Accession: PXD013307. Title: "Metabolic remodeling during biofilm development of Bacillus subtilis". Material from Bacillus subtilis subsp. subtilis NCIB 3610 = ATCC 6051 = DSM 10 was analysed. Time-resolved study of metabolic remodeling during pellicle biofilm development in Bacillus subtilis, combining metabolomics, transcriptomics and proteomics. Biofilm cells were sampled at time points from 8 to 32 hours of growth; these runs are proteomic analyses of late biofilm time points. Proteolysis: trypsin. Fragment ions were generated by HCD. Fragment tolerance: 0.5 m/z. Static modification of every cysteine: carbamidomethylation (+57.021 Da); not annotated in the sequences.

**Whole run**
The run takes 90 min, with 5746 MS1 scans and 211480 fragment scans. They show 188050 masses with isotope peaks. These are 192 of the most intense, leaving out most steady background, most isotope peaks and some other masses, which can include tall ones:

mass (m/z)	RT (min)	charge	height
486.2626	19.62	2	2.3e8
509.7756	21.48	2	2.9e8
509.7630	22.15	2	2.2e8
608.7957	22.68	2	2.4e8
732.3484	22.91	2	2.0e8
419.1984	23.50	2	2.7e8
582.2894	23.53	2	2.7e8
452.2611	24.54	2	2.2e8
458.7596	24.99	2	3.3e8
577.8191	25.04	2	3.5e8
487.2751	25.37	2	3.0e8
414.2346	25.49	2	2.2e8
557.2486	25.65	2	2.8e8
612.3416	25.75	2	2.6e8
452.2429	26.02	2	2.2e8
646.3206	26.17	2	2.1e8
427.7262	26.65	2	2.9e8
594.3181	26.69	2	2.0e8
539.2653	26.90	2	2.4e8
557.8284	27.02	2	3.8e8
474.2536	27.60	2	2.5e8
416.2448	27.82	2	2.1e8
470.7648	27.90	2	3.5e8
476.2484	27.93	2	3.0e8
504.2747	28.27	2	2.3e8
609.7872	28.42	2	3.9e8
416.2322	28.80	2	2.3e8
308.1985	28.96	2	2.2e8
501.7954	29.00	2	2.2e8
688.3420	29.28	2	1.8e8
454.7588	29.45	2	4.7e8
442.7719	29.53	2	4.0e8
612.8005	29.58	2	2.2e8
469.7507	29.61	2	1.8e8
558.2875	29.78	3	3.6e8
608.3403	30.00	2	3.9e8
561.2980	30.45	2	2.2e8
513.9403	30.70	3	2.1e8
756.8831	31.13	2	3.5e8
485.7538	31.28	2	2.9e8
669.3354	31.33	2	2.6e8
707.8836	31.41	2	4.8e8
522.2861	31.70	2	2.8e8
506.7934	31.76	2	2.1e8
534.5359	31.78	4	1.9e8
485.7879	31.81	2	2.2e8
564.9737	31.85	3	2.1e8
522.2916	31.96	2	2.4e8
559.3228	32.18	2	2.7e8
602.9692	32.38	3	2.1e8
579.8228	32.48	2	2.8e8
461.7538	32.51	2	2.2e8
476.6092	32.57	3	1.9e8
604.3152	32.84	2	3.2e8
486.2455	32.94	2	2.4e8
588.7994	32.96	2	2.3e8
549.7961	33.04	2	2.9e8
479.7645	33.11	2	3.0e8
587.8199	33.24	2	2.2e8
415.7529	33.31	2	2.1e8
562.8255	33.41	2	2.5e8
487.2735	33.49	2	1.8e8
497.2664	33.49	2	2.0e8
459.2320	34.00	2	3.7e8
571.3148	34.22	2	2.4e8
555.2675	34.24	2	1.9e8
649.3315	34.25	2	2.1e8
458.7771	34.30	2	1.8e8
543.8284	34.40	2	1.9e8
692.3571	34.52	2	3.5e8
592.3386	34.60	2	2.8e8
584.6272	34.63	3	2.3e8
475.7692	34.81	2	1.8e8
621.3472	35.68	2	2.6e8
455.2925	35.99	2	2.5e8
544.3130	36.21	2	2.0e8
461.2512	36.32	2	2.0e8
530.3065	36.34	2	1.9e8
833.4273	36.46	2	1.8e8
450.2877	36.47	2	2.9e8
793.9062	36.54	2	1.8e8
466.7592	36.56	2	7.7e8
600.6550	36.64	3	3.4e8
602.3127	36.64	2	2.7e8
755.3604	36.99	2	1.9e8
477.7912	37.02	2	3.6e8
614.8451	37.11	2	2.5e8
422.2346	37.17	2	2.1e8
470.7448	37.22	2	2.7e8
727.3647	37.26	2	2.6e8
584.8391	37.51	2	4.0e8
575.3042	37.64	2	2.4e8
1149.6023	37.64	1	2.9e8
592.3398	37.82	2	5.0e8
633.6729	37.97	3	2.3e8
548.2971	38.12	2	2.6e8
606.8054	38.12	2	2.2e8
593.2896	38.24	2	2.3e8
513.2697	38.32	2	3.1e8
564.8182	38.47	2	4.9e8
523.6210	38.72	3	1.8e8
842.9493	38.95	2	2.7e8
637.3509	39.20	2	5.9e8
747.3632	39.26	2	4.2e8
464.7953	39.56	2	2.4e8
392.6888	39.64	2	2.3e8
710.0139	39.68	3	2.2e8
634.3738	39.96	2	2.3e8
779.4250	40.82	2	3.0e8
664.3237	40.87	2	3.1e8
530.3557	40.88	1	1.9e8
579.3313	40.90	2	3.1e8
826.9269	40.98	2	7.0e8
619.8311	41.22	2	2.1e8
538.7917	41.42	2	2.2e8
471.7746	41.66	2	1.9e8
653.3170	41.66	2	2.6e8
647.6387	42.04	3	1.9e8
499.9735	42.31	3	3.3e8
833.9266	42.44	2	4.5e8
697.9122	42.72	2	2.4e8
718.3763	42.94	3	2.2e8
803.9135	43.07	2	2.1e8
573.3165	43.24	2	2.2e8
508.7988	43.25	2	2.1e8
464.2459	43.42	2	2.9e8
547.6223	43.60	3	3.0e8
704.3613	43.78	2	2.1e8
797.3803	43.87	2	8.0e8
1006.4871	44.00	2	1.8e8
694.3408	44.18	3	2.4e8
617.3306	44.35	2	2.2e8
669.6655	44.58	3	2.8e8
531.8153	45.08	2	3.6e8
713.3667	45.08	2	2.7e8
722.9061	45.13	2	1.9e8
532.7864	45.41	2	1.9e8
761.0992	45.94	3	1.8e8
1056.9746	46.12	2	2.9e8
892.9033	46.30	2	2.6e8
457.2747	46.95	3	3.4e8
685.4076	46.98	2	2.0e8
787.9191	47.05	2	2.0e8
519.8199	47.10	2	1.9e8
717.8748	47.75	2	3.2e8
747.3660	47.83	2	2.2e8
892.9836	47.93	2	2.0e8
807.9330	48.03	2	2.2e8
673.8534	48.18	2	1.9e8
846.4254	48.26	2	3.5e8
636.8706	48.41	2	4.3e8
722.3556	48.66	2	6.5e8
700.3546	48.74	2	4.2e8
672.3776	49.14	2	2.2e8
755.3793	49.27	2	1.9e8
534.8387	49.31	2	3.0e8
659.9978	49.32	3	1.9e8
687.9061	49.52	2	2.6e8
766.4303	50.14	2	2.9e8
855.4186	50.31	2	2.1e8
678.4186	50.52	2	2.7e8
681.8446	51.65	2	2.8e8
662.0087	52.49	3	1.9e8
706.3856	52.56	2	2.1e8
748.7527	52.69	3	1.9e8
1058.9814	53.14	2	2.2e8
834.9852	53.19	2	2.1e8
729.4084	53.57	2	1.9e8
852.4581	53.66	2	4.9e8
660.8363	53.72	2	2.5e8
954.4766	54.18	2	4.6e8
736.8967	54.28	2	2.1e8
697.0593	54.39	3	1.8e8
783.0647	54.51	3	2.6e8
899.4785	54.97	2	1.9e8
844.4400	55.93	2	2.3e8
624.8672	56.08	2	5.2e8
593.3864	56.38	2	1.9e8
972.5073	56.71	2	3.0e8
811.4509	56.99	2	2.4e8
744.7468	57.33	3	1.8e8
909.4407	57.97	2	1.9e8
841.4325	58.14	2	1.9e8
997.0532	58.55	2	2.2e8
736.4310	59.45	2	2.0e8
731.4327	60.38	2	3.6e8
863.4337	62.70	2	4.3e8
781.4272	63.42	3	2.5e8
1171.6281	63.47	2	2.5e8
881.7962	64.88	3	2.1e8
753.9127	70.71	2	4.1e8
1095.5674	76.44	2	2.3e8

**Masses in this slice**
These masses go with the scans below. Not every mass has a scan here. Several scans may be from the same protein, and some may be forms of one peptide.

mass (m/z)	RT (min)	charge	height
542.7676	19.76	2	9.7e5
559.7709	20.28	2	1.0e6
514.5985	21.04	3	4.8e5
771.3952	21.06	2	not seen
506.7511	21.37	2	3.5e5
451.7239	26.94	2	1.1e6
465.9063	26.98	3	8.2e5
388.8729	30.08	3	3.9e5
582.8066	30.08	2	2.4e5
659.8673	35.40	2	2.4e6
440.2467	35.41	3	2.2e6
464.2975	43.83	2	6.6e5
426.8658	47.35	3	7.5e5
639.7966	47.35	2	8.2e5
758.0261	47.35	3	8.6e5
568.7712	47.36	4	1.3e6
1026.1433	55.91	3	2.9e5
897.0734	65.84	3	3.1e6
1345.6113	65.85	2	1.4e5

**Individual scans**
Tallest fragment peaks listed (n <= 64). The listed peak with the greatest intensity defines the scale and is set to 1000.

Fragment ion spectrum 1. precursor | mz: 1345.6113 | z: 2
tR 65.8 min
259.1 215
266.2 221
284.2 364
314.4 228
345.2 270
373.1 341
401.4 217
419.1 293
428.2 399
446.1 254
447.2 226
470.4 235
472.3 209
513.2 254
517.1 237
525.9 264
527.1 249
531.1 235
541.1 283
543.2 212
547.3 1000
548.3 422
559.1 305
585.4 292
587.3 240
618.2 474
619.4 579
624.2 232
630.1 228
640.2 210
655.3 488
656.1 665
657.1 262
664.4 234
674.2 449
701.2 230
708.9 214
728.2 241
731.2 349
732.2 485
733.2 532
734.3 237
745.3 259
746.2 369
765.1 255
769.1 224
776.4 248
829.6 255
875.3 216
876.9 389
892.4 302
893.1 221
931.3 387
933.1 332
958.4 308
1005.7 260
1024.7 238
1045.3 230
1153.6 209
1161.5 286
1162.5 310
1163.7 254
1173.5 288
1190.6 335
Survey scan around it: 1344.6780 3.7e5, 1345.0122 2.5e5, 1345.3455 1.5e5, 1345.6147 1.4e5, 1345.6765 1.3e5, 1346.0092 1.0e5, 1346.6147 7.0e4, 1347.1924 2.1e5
Leading candidate: TGGDDLDAFMENVYTEYIEELHK via the M+1 peak
Confidence: high
Also possible: none close
From: Putative toxin YopC (yopC, O31935)
Fragment ions: 266.2 -> y2-H2O; 284.2 -> y2; 428.2 -> b5-H2O; 446.1 -> b5; 559.1 -> b6; 655.3 -> y5; 656.1 -> b7-H2O; 657.1 -> b7-H2O 13C; 674.2 -> b7; 745.3 -> b8; 892.4 -> b9; 931.3 -> y7; 1161.5 -> y9

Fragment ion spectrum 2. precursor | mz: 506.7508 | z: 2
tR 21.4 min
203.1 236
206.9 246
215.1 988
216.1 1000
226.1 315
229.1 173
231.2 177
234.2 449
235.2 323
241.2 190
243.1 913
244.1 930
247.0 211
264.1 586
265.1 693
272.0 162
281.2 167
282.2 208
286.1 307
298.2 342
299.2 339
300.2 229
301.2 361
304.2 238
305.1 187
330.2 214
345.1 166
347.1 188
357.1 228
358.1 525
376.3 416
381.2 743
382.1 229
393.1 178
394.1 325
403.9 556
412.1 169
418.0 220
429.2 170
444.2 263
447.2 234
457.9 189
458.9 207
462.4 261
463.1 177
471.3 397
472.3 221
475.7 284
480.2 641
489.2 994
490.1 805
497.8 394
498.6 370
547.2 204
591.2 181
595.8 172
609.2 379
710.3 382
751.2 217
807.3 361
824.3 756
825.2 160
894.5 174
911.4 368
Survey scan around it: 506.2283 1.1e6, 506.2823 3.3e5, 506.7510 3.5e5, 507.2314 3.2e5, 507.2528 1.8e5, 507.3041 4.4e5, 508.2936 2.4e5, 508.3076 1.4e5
Leading candidate: TSNTEVFSK
Confidence: high
Also possible: none close
From: Putative toxin YopC (yopC, O31935)
Fragment ions: 234.2 -> y2; 286.1 -> b3-NH3; 381.2 -> y3; 382.1 -> y3 13C; 480.2 -> y4; 497.8 -> prec-H2O++; 609.2 -> y5; 710.3 -> y6; 824.3 -> y7; 825.2 -> y7 13C; 894.5 -> y8-NH3; 911.4 -> y8

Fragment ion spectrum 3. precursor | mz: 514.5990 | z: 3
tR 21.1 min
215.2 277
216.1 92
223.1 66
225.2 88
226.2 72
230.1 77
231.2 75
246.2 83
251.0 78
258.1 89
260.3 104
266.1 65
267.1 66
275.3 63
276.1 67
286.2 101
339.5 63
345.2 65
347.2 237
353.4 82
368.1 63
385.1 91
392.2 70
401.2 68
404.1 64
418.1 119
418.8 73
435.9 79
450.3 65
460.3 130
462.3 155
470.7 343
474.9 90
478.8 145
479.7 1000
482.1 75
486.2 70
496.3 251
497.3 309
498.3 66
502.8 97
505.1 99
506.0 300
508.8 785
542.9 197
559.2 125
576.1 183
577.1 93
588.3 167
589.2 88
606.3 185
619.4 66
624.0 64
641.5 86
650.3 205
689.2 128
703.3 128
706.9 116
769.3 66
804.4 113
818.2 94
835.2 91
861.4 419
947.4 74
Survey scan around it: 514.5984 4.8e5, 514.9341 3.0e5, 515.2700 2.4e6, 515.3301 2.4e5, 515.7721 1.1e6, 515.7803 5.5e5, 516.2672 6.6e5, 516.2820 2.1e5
Leading candidate: ELSKHEEINDSLK
Confidence: high
Also possible: none close
From: Putative toxin YopC (yopC, O31935)
Fragment ions: 215.2 -> a2; 225.2 -> b2-H2O; 260.3 -> y2; 345.2 -> y6++; 347.2 -> y3; 418.1 -> b7-H2O++; 462.3 -> y4; 508.8 -> prec-H2O+++; 542.9 -> y9++; 559.2 -> y5-NH3; 576.1 -> y5; 577.1 -> y5 13C; 650.3 -> y11++; 689.2 -> y6 or b12-H2O++; 706.9 -> y12++; 818.2 -> y7; 947.4 -> y8

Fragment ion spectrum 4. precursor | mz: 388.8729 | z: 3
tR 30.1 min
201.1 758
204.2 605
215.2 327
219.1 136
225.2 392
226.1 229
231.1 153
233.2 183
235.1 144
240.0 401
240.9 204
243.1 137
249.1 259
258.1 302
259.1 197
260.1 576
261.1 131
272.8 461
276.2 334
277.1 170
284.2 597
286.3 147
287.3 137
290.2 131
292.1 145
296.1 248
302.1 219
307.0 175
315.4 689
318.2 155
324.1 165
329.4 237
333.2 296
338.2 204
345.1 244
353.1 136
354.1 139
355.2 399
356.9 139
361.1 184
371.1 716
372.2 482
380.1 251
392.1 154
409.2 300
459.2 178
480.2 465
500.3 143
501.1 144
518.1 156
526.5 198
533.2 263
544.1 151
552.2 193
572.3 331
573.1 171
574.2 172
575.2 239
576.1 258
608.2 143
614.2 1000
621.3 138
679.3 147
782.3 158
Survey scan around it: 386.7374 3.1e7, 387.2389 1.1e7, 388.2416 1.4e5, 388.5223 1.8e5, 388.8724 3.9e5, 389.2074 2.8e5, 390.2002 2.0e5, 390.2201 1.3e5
Leading candidate: LSHAYLFEGK
Confidence: high
Also possible: none close
From: DNA polymerase III subunit delta' (holB, P37540)
Fragment ions: 201.1 -> b2; 204.2 -> y2; 333.2 -> y3; 338.2 -> b3; 409.2 -> b4; 480.2 -> y4; 526.5 -> y9++; 572.3 -> b5

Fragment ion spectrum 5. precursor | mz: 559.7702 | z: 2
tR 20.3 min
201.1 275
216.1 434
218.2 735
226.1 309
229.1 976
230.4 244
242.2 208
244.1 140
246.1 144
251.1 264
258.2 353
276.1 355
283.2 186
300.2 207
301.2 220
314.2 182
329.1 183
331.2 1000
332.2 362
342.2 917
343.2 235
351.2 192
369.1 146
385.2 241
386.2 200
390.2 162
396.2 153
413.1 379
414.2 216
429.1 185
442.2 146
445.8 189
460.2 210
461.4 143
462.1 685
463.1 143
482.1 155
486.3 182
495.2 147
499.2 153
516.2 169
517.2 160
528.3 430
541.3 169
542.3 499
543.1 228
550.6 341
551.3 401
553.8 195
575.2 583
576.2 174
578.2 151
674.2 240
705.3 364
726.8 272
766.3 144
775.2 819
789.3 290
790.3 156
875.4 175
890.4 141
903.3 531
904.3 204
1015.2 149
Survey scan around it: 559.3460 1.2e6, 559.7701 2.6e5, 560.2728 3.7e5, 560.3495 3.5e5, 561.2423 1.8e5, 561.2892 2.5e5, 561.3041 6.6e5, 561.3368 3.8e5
Leading candidate: NTNDVIGEEK
Confidence: high
Also possible: none close
From: Putative toxin YopC (yopC, O31935)
Fragment ions: 216.1 -> b2; 276.1 -> y2; 462.1 -> y4; 463.1 -> y4 13C; 516.2 -> a5; 550.6 -> prec-H2O++; 575.2 -> y5; 576.2 -> y5 13C; 674.2 -> y6; 789.3 -> y7; 790.3 -> y7 13C; 903.3 -> y8; 904.3 -> y8 13C

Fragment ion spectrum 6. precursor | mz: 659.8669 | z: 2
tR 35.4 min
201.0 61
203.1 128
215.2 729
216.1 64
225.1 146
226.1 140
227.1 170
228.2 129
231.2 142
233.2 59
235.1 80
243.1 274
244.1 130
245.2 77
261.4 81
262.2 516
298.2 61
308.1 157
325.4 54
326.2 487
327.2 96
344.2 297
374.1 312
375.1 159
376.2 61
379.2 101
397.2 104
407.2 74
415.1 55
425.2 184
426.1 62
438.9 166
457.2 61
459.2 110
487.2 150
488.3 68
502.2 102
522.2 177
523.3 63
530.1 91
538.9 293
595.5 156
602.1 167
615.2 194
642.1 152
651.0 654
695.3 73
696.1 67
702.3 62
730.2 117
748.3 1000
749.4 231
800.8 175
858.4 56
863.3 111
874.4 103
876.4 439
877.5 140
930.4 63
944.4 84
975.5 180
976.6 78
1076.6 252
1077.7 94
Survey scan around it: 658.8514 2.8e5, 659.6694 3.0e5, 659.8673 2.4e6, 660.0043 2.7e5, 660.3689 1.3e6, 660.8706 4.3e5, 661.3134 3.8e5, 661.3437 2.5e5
Leading candidate: ELTVKPEFIDK
Confidence: high
Also possible: none close
From: Putative toxin YopC (yopC, O31935)
Fragment ions: 215.2 -> a2; 225.1 -> b2-H2O; 243.1 -> b2; 262.2 -> y2; 326.2 -> y5++ or b3-H2O; 344.2 -> b3; 375.1 -> y3; 415.1 -> a4; 425.2 -> b4-H2O; 426.1 -> b4-H2O 13C; 438.9 -> y7++; 522.2 -> y4; 523.3 -> y4 13C; 538.9 -> y9++; 595.5 -> y10++; 651.0 -> prec-H2O++; 748.3 -> y6; 749.4 -> y6 13C; 858.4 -> y7-H2O; 876.4 -> y7; 877.5 -> y7 13C; 944.4 -> b8; 975.5 -> y8; 976.6 -> y8 13C; 1076.6 -> y9; 1077.7 -> y9 13C

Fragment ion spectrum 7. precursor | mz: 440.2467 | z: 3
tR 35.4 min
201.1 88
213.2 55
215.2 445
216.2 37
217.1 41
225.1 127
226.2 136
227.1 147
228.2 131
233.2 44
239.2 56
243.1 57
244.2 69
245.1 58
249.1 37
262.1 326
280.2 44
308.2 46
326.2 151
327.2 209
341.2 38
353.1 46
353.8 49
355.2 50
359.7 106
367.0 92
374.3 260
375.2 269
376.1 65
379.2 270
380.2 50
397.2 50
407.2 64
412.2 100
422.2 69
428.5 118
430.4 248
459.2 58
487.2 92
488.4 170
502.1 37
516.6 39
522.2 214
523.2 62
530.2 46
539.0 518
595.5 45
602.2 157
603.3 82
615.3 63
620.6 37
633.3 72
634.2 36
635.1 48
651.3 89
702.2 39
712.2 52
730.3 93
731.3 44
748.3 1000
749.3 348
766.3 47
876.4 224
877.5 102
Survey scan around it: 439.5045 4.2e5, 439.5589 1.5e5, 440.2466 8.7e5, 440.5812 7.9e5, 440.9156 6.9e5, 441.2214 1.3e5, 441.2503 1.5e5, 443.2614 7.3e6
Same neutral mass as scan 6, in a different charge state and at about the same time. The peaks in common include scan 6's b2, y2, y3, y4, y6, y7, y9++ and y10++.
Leading candidate: ELTVKPEFIDK
Confidence: high
Also possible: none close
From: Putative toxin YopC (yopC, O31935)
Fragment ions: 215.2 -> a2; 225.1 -> b2-H2O; 243.1 -> b2; 244.2 -> y2-H2O; 262.1 -> y2; 359.7 -> y9+++; 375.2 -> y3; 376.1 -> y3 13C; 488.4 -> y8++; 522.2 -> y4; 523.2 -> y4 13C; 539.0 -> y9++; 595.5 -> y10++; 633.3 -> y5-H2O; 634.2 -> y5-H2O 13C; 651.3 -> y5; 730.3 -> y6-H2O; 748.3 -> y6; 749.3 -> y6 13C; 876.4 -> y7; 877.5 -> y7 13C

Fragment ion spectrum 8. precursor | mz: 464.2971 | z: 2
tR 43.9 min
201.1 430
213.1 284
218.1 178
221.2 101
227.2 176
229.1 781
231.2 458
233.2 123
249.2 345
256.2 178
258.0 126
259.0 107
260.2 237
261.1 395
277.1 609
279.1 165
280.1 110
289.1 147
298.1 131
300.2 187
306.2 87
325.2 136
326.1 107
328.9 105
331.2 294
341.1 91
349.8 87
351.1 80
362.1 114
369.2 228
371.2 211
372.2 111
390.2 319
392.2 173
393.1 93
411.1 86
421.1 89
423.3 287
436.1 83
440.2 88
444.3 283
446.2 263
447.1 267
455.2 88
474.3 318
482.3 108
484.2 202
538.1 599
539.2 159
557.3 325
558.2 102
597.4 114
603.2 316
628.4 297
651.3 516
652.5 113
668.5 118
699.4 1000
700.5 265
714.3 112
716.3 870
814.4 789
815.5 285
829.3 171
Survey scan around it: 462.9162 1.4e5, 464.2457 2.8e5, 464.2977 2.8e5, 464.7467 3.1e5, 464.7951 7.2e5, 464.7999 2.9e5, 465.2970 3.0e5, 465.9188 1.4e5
Leading candidate: LDAALLLAK
Confidence: high
Also possible: none close
From: DNA polymerase III subunit delta' (holB, P37540)
Fragment ions: 201.1 -> a2; 218.1 -> y2; 229.1 -> b2; 279.1 -> y5++; 300.2 -> b3; 331.2 -> y3; 371.2 -> b4; 444.3 -> y4; 455.2 -> prec-H2O++; 484.2 -> b5; 557.3 -> y5; 558.2 -> y5 13C; 597.4 -> b6; 628.4 -> y6; 699.4 -> y7; 700.5 -> y7 13C; 814.4 -> y8; 815.5 -> y8 13C

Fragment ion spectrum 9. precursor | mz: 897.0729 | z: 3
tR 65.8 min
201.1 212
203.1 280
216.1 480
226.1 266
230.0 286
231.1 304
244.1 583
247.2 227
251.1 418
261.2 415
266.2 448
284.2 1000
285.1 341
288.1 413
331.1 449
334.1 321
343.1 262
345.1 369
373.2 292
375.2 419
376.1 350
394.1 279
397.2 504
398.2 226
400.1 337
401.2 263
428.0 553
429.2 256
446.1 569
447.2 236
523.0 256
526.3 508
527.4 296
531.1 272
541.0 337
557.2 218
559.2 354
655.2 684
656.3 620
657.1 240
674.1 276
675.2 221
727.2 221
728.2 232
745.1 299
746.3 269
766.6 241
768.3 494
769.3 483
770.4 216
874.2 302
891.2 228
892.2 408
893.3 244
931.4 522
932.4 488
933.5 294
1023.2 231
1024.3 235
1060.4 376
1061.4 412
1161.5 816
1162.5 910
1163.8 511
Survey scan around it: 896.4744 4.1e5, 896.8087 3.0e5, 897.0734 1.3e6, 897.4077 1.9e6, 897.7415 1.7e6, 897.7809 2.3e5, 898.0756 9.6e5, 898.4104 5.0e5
Leading candidate: TGGDDLDAFMENVYTEYIEELHK
Confidence: high
Also possible: none close
From: Putative toxin YopC (yopC, O31935)
Fragment ions: 216.1 -> b3; 284.2 -> y2; 331.1 -> b4; 373.2 -> b8++; 397.2 -> y3; 446.1 -> b5; 447.2 -> b5 13C; 526.3 -> y4; 559.2 -> b6; 655.2 -> y5; 674.1 -> b7; 727.2 -> b8-H2O; 768.3 -> y6; 891.2 -> prec-H2O+++; 892.2 -> b9; 893.3 -> b9 13C; 931.4 -> y7; 1023.2 -> b10; 1060.4 -> y8; 1161.5 -> y9

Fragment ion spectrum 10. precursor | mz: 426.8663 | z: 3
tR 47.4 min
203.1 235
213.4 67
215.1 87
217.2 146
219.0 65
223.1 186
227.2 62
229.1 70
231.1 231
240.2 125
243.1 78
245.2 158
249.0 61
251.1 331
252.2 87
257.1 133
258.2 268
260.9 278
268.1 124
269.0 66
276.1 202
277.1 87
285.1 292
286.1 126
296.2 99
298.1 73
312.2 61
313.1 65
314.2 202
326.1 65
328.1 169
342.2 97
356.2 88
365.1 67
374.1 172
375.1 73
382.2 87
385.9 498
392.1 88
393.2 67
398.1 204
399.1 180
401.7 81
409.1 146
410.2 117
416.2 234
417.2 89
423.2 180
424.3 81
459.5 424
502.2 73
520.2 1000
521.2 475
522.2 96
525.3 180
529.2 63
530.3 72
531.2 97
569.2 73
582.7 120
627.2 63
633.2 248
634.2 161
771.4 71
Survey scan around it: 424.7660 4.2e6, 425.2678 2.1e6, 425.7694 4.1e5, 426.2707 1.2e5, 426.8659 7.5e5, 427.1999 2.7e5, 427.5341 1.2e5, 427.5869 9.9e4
Leading candidate: DDMFHIPFEK
Confidence: high
Also possible: none close
From: Putative toxin YopC (yopC, O31935)
Fragment ions: 276.1 -> y2; 385.9 -> y6++; 423.2 -> y3; 459.5 -> y7++; 520.2 -> y4; 525.3 -> y8++; 582.7 -> y9++; 633.2 -> y5

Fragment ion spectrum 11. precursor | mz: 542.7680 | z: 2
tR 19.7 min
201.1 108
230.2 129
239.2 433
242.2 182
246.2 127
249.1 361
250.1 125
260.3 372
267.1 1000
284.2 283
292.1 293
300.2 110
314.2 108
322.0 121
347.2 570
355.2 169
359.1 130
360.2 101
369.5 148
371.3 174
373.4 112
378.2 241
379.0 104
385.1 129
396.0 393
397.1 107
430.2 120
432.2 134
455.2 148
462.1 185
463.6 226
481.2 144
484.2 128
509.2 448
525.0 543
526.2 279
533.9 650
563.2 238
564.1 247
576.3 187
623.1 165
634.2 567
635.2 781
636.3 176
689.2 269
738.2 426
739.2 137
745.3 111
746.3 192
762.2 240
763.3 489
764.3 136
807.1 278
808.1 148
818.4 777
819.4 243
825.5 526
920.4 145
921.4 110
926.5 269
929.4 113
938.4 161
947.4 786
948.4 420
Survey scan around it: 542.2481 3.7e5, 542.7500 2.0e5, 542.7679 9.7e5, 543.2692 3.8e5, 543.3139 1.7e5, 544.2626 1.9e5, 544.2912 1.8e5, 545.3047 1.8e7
Against scan 3, this peptide measures about 457.25 Da lighter. Shared peaks include scan 3's y2, y3, y4, y5, y7 and y8.
Leading candidate: HEEINDSLK
Confidence: high
Also possible: none close
From: Putative toxin YopC (yopC, O31935)
Fragment ions: 239.2 -> a2; 242.2 -> y2-H2O; 249.1 -> b2-H2O; 260.3 -> y2; 267.1 -> b2; 347.2 -> y3; 378.2 -> b3-H2O; 396.0 -> b3; 397.1 -> b3 13C; 462.1 -> y4; 509.2 -> b4; 533.9 -> prec-H2O++; 576.3 -> y5; 623.1 -> b5; 689.2 -> y6; 738.2 -> b6; 739.2 -> b6 13C; 818.4 -> y7; 819.4 -> y7 13C; 825.5 -> b7; 920.4 -> b8-H2O; 929.4 -> y8-H2O; 938.4 -> b8; 947.4 -> y8; 948.4 -> y8 13C

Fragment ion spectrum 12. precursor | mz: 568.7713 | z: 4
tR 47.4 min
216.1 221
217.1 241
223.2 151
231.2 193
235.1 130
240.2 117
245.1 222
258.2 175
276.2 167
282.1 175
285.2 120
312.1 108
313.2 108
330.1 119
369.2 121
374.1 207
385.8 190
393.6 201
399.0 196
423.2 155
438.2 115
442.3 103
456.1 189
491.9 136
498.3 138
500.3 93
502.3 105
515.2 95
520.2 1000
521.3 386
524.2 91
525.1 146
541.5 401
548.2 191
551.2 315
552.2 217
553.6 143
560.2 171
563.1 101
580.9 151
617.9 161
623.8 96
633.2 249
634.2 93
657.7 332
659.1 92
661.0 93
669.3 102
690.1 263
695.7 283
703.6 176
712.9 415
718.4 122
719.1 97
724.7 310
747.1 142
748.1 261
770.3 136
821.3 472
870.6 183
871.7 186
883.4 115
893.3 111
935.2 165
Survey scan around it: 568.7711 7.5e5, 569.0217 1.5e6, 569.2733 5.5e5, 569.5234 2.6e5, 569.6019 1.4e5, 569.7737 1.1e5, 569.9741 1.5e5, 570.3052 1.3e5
Against scan 10, this peptide measures about 993.48 Da heavier. The peaks in common include that scan's y2, y3, y4 and y5.
Leading candidate: TSNTEVFSKDDMFHIPFEK
Confidence: high
Also possible: none close
From: Putative toxin YopC (yopC, O31935)
Fragment ions: 276.2 -> y2; 285.2 -> b3-H2O; 423.2 -> y3; 502.3 -> y4-H2O; 515.2 -> b5-H2O; 520.2 -> y4; 521.3 -> y4 13C; 633.2 -> y5; 634.2 -> y5 13C; 657.7 -> y16+++; 724.7 -> y18+++; 770.3 -> y6; 821.3 -> y13++; 870.6 -> y14++; 935.2 -> y15++

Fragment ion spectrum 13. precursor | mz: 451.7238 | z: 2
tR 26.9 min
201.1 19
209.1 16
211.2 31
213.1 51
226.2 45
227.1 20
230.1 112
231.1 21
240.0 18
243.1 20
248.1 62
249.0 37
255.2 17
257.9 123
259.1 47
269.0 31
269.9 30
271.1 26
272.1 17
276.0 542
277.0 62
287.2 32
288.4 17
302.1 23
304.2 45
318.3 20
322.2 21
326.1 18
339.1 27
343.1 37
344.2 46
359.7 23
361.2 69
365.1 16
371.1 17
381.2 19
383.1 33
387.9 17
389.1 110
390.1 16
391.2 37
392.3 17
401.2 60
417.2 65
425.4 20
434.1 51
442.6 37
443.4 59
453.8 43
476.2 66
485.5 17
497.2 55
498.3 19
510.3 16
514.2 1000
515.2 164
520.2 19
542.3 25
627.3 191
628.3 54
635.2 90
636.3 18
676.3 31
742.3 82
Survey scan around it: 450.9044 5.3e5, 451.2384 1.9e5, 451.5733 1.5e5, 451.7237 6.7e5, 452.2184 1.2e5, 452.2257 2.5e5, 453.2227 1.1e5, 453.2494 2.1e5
Leading candidate: CDIPIER
Confidence: high
Also possible: none close
From: Putative toxin YopC (yopC, O31935)
Fragment ions: 248.1 -> a2; 257.9 -> y4++ or b2-H2O; 276.0 -> b2; 304.2 -> y2; 361.2 -> a3; 389.1 -> b3; 390.1 -> b3 13C; 417.2 -> y3; 514.2 -> y4; 515.2 -> y4 13C; 627.3 -> y5; 628.3 -> y5 13C; 742.3 -> y6

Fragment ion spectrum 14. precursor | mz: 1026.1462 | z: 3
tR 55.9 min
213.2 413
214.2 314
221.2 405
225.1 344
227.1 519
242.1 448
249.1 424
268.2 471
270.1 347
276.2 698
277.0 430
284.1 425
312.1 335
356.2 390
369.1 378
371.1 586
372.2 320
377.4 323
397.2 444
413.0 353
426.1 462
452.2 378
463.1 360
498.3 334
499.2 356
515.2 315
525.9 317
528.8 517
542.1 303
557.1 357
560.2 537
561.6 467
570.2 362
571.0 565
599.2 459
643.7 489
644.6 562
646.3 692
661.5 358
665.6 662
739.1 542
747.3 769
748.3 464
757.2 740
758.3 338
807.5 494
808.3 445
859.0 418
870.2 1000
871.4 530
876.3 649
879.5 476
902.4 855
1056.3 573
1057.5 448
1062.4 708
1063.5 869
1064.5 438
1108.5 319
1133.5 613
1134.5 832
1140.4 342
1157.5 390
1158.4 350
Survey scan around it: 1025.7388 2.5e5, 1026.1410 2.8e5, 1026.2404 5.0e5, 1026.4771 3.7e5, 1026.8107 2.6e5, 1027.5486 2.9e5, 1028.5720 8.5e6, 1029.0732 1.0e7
Leading candidate: DSGHCSLLGETFQISDPVAWETFQSHK
Confidence: high
Also possible: none close
From: Putative toxin YopC (yopC, O31935)
Fragment ions: 284.1 -> y2; 371.1 -> y3; 397.2 -> b4; 499.2 -> y4; 528.8 -> b10++; 557.1 -> b5; 646.3 -> y5; 747.3 -> y6; 748.3 -> y6 13C; 757.2 -> b7; 758.3 -> b7 13C; 870.2 -> b8; 871.4 -> b8 13C; 876.3 -> y7; 1056.3 -> b10; 1057.5 -> b10 13C; 1062.4 -> y8; 1133.5 -> y9; 1157.5 -> b11; 1158.4 -> b11 13C

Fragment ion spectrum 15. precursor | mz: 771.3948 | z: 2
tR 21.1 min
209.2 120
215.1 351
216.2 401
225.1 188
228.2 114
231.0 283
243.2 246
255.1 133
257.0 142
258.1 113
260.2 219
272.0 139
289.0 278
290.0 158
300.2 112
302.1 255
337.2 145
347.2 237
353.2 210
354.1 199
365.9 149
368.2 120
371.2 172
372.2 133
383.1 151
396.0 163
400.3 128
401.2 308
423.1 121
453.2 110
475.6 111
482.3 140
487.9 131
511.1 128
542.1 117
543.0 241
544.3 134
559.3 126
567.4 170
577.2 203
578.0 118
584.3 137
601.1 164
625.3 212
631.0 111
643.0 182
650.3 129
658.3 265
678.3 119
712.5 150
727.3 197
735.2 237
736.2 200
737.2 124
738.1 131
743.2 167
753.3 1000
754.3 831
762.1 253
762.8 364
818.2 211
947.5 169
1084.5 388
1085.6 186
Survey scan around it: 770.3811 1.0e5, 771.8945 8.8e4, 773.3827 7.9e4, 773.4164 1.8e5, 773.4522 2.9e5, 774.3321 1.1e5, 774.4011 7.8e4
Same neutral mass as scan 3, in a different charge state and at about the same time. Recurring here: scan 3's y2, y3, y7, y8, y9++ and y11++.
Leading candidate: ELSKHEEINDSLK
Confidence: high
Also possible: none close
From: Putative toxin YopC (yopC, O31935)
Fragment ions: 215.1 -> a2; 225.1 -> b2-H2O; 243.2 -> b2 or y2-NH3; 260.2 -> y2; 302.1 -> a3; 347.2 -> y3; 543.0 -> y9++; 567.4 -> a5; 577.2 -> b5-H2O; 650.3 -> y11++; 762.8 -> prec-H2O++; 818.2 -> y7; 947.5 -> y8; 1084.5 -> y9; 1085.6 -> y9 13C

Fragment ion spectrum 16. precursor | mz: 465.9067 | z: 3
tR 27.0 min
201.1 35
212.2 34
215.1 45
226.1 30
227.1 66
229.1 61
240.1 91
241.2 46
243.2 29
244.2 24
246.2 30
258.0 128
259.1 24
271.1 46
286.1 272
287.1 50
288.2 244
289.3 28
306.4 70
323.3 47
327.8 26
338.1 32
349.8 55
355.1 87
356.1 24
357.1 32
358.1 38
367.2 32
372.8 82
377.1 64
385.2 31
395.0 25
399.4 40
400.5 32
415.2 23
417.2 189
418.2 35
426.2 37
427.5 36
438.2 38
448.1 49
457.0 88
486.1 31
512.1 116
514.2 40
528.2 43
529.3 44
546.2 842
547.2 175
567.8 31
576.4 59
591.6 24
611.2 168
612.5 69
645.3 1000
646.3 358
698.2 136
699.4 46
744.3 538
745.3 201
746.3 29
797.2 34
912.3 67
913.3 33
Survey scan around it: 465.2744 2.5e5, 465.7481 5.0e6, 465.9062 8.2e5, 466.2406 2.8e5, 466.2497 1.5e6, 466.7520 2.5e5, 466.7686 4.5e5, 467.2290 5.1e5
Leading candidate: LIEQDVSPHMAR
Confidence: high
Also possible: none close
From: DNA polymerase III subunit delta' (holB, P37540)
Fragment ions: 227.1 -> b2; 246.2 -> y2; 338.1 -> b3-H2O; 377.1 -> y3; 457.0 -> y8++; 512.1 -> y9-NH3++ or y9-H2O++; 514.2 -> y4; 611.2 -> y5; 698.2 -> y6 or b6; 797.2 -> y7; 912.3 -> y8; 913.3 -> y8 13C

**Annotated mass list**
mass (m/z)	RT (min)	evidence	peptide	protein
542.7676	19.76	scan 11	HEEINDSLK	yopC
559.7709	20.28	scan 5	NTNDVIGEEK	yopC
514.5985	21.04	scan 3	ELSKHEEINDSLK	yopC
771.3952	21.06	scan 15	ELSKHEEINDSLK	yopC
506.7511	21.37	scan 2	TSNTEVFSK	yopC
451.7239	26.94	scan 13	CDIPIER	yopC
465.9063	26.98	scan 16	LIEQDVSPHMAR	holB
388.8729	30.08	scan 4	LSHAYLFEGK	holB
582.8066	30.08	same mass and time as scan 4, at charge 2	LSHAYLFEGK	holB
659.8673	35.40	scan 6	ELTVKPEFIDK	yopC
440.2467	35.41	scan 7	ELTVKPEFIDK	yopC
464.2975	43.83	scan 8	LDAALLLAK	holB
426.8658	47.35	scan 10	DDMFHIPFEK	yopC
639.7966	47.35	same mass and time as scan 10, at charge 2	DDMFHIPFEK	yopC
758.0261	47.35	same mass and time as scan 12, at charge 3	TSNTEVFSKDDMFHIPFEK	yopC
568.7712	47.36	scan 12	TSNTEVFSKDDMFHIPFEK	yopC
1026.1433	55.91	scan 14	DSGHCSLLGETFQISDPVAWETFQSHK	yopC
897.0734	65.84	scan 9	TGGDDLDAFMENVYTEYIEELHK	yopC
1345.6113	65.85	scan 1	TGGDDLDAFMENVYTEYIEELHK via the M+1 peak	yopC

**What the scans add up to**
- Scans 1, 2, 3, 5, 6, 7, 9, 10, 11, 12, 13, 14 and 15: 10 peptides of Putative toxin YopC (yopC, O31935). These scans cover residues 13-25, 34-54, 87-116, 192-210 and 370-396 of its 442 residues.
- Scans 4, 8 and 16: 3 peptides of DNA polymerase III subunit delta' (holB, P37540). These scans cover residues 28-37, 43-51 and 178-189 of its 329 residues.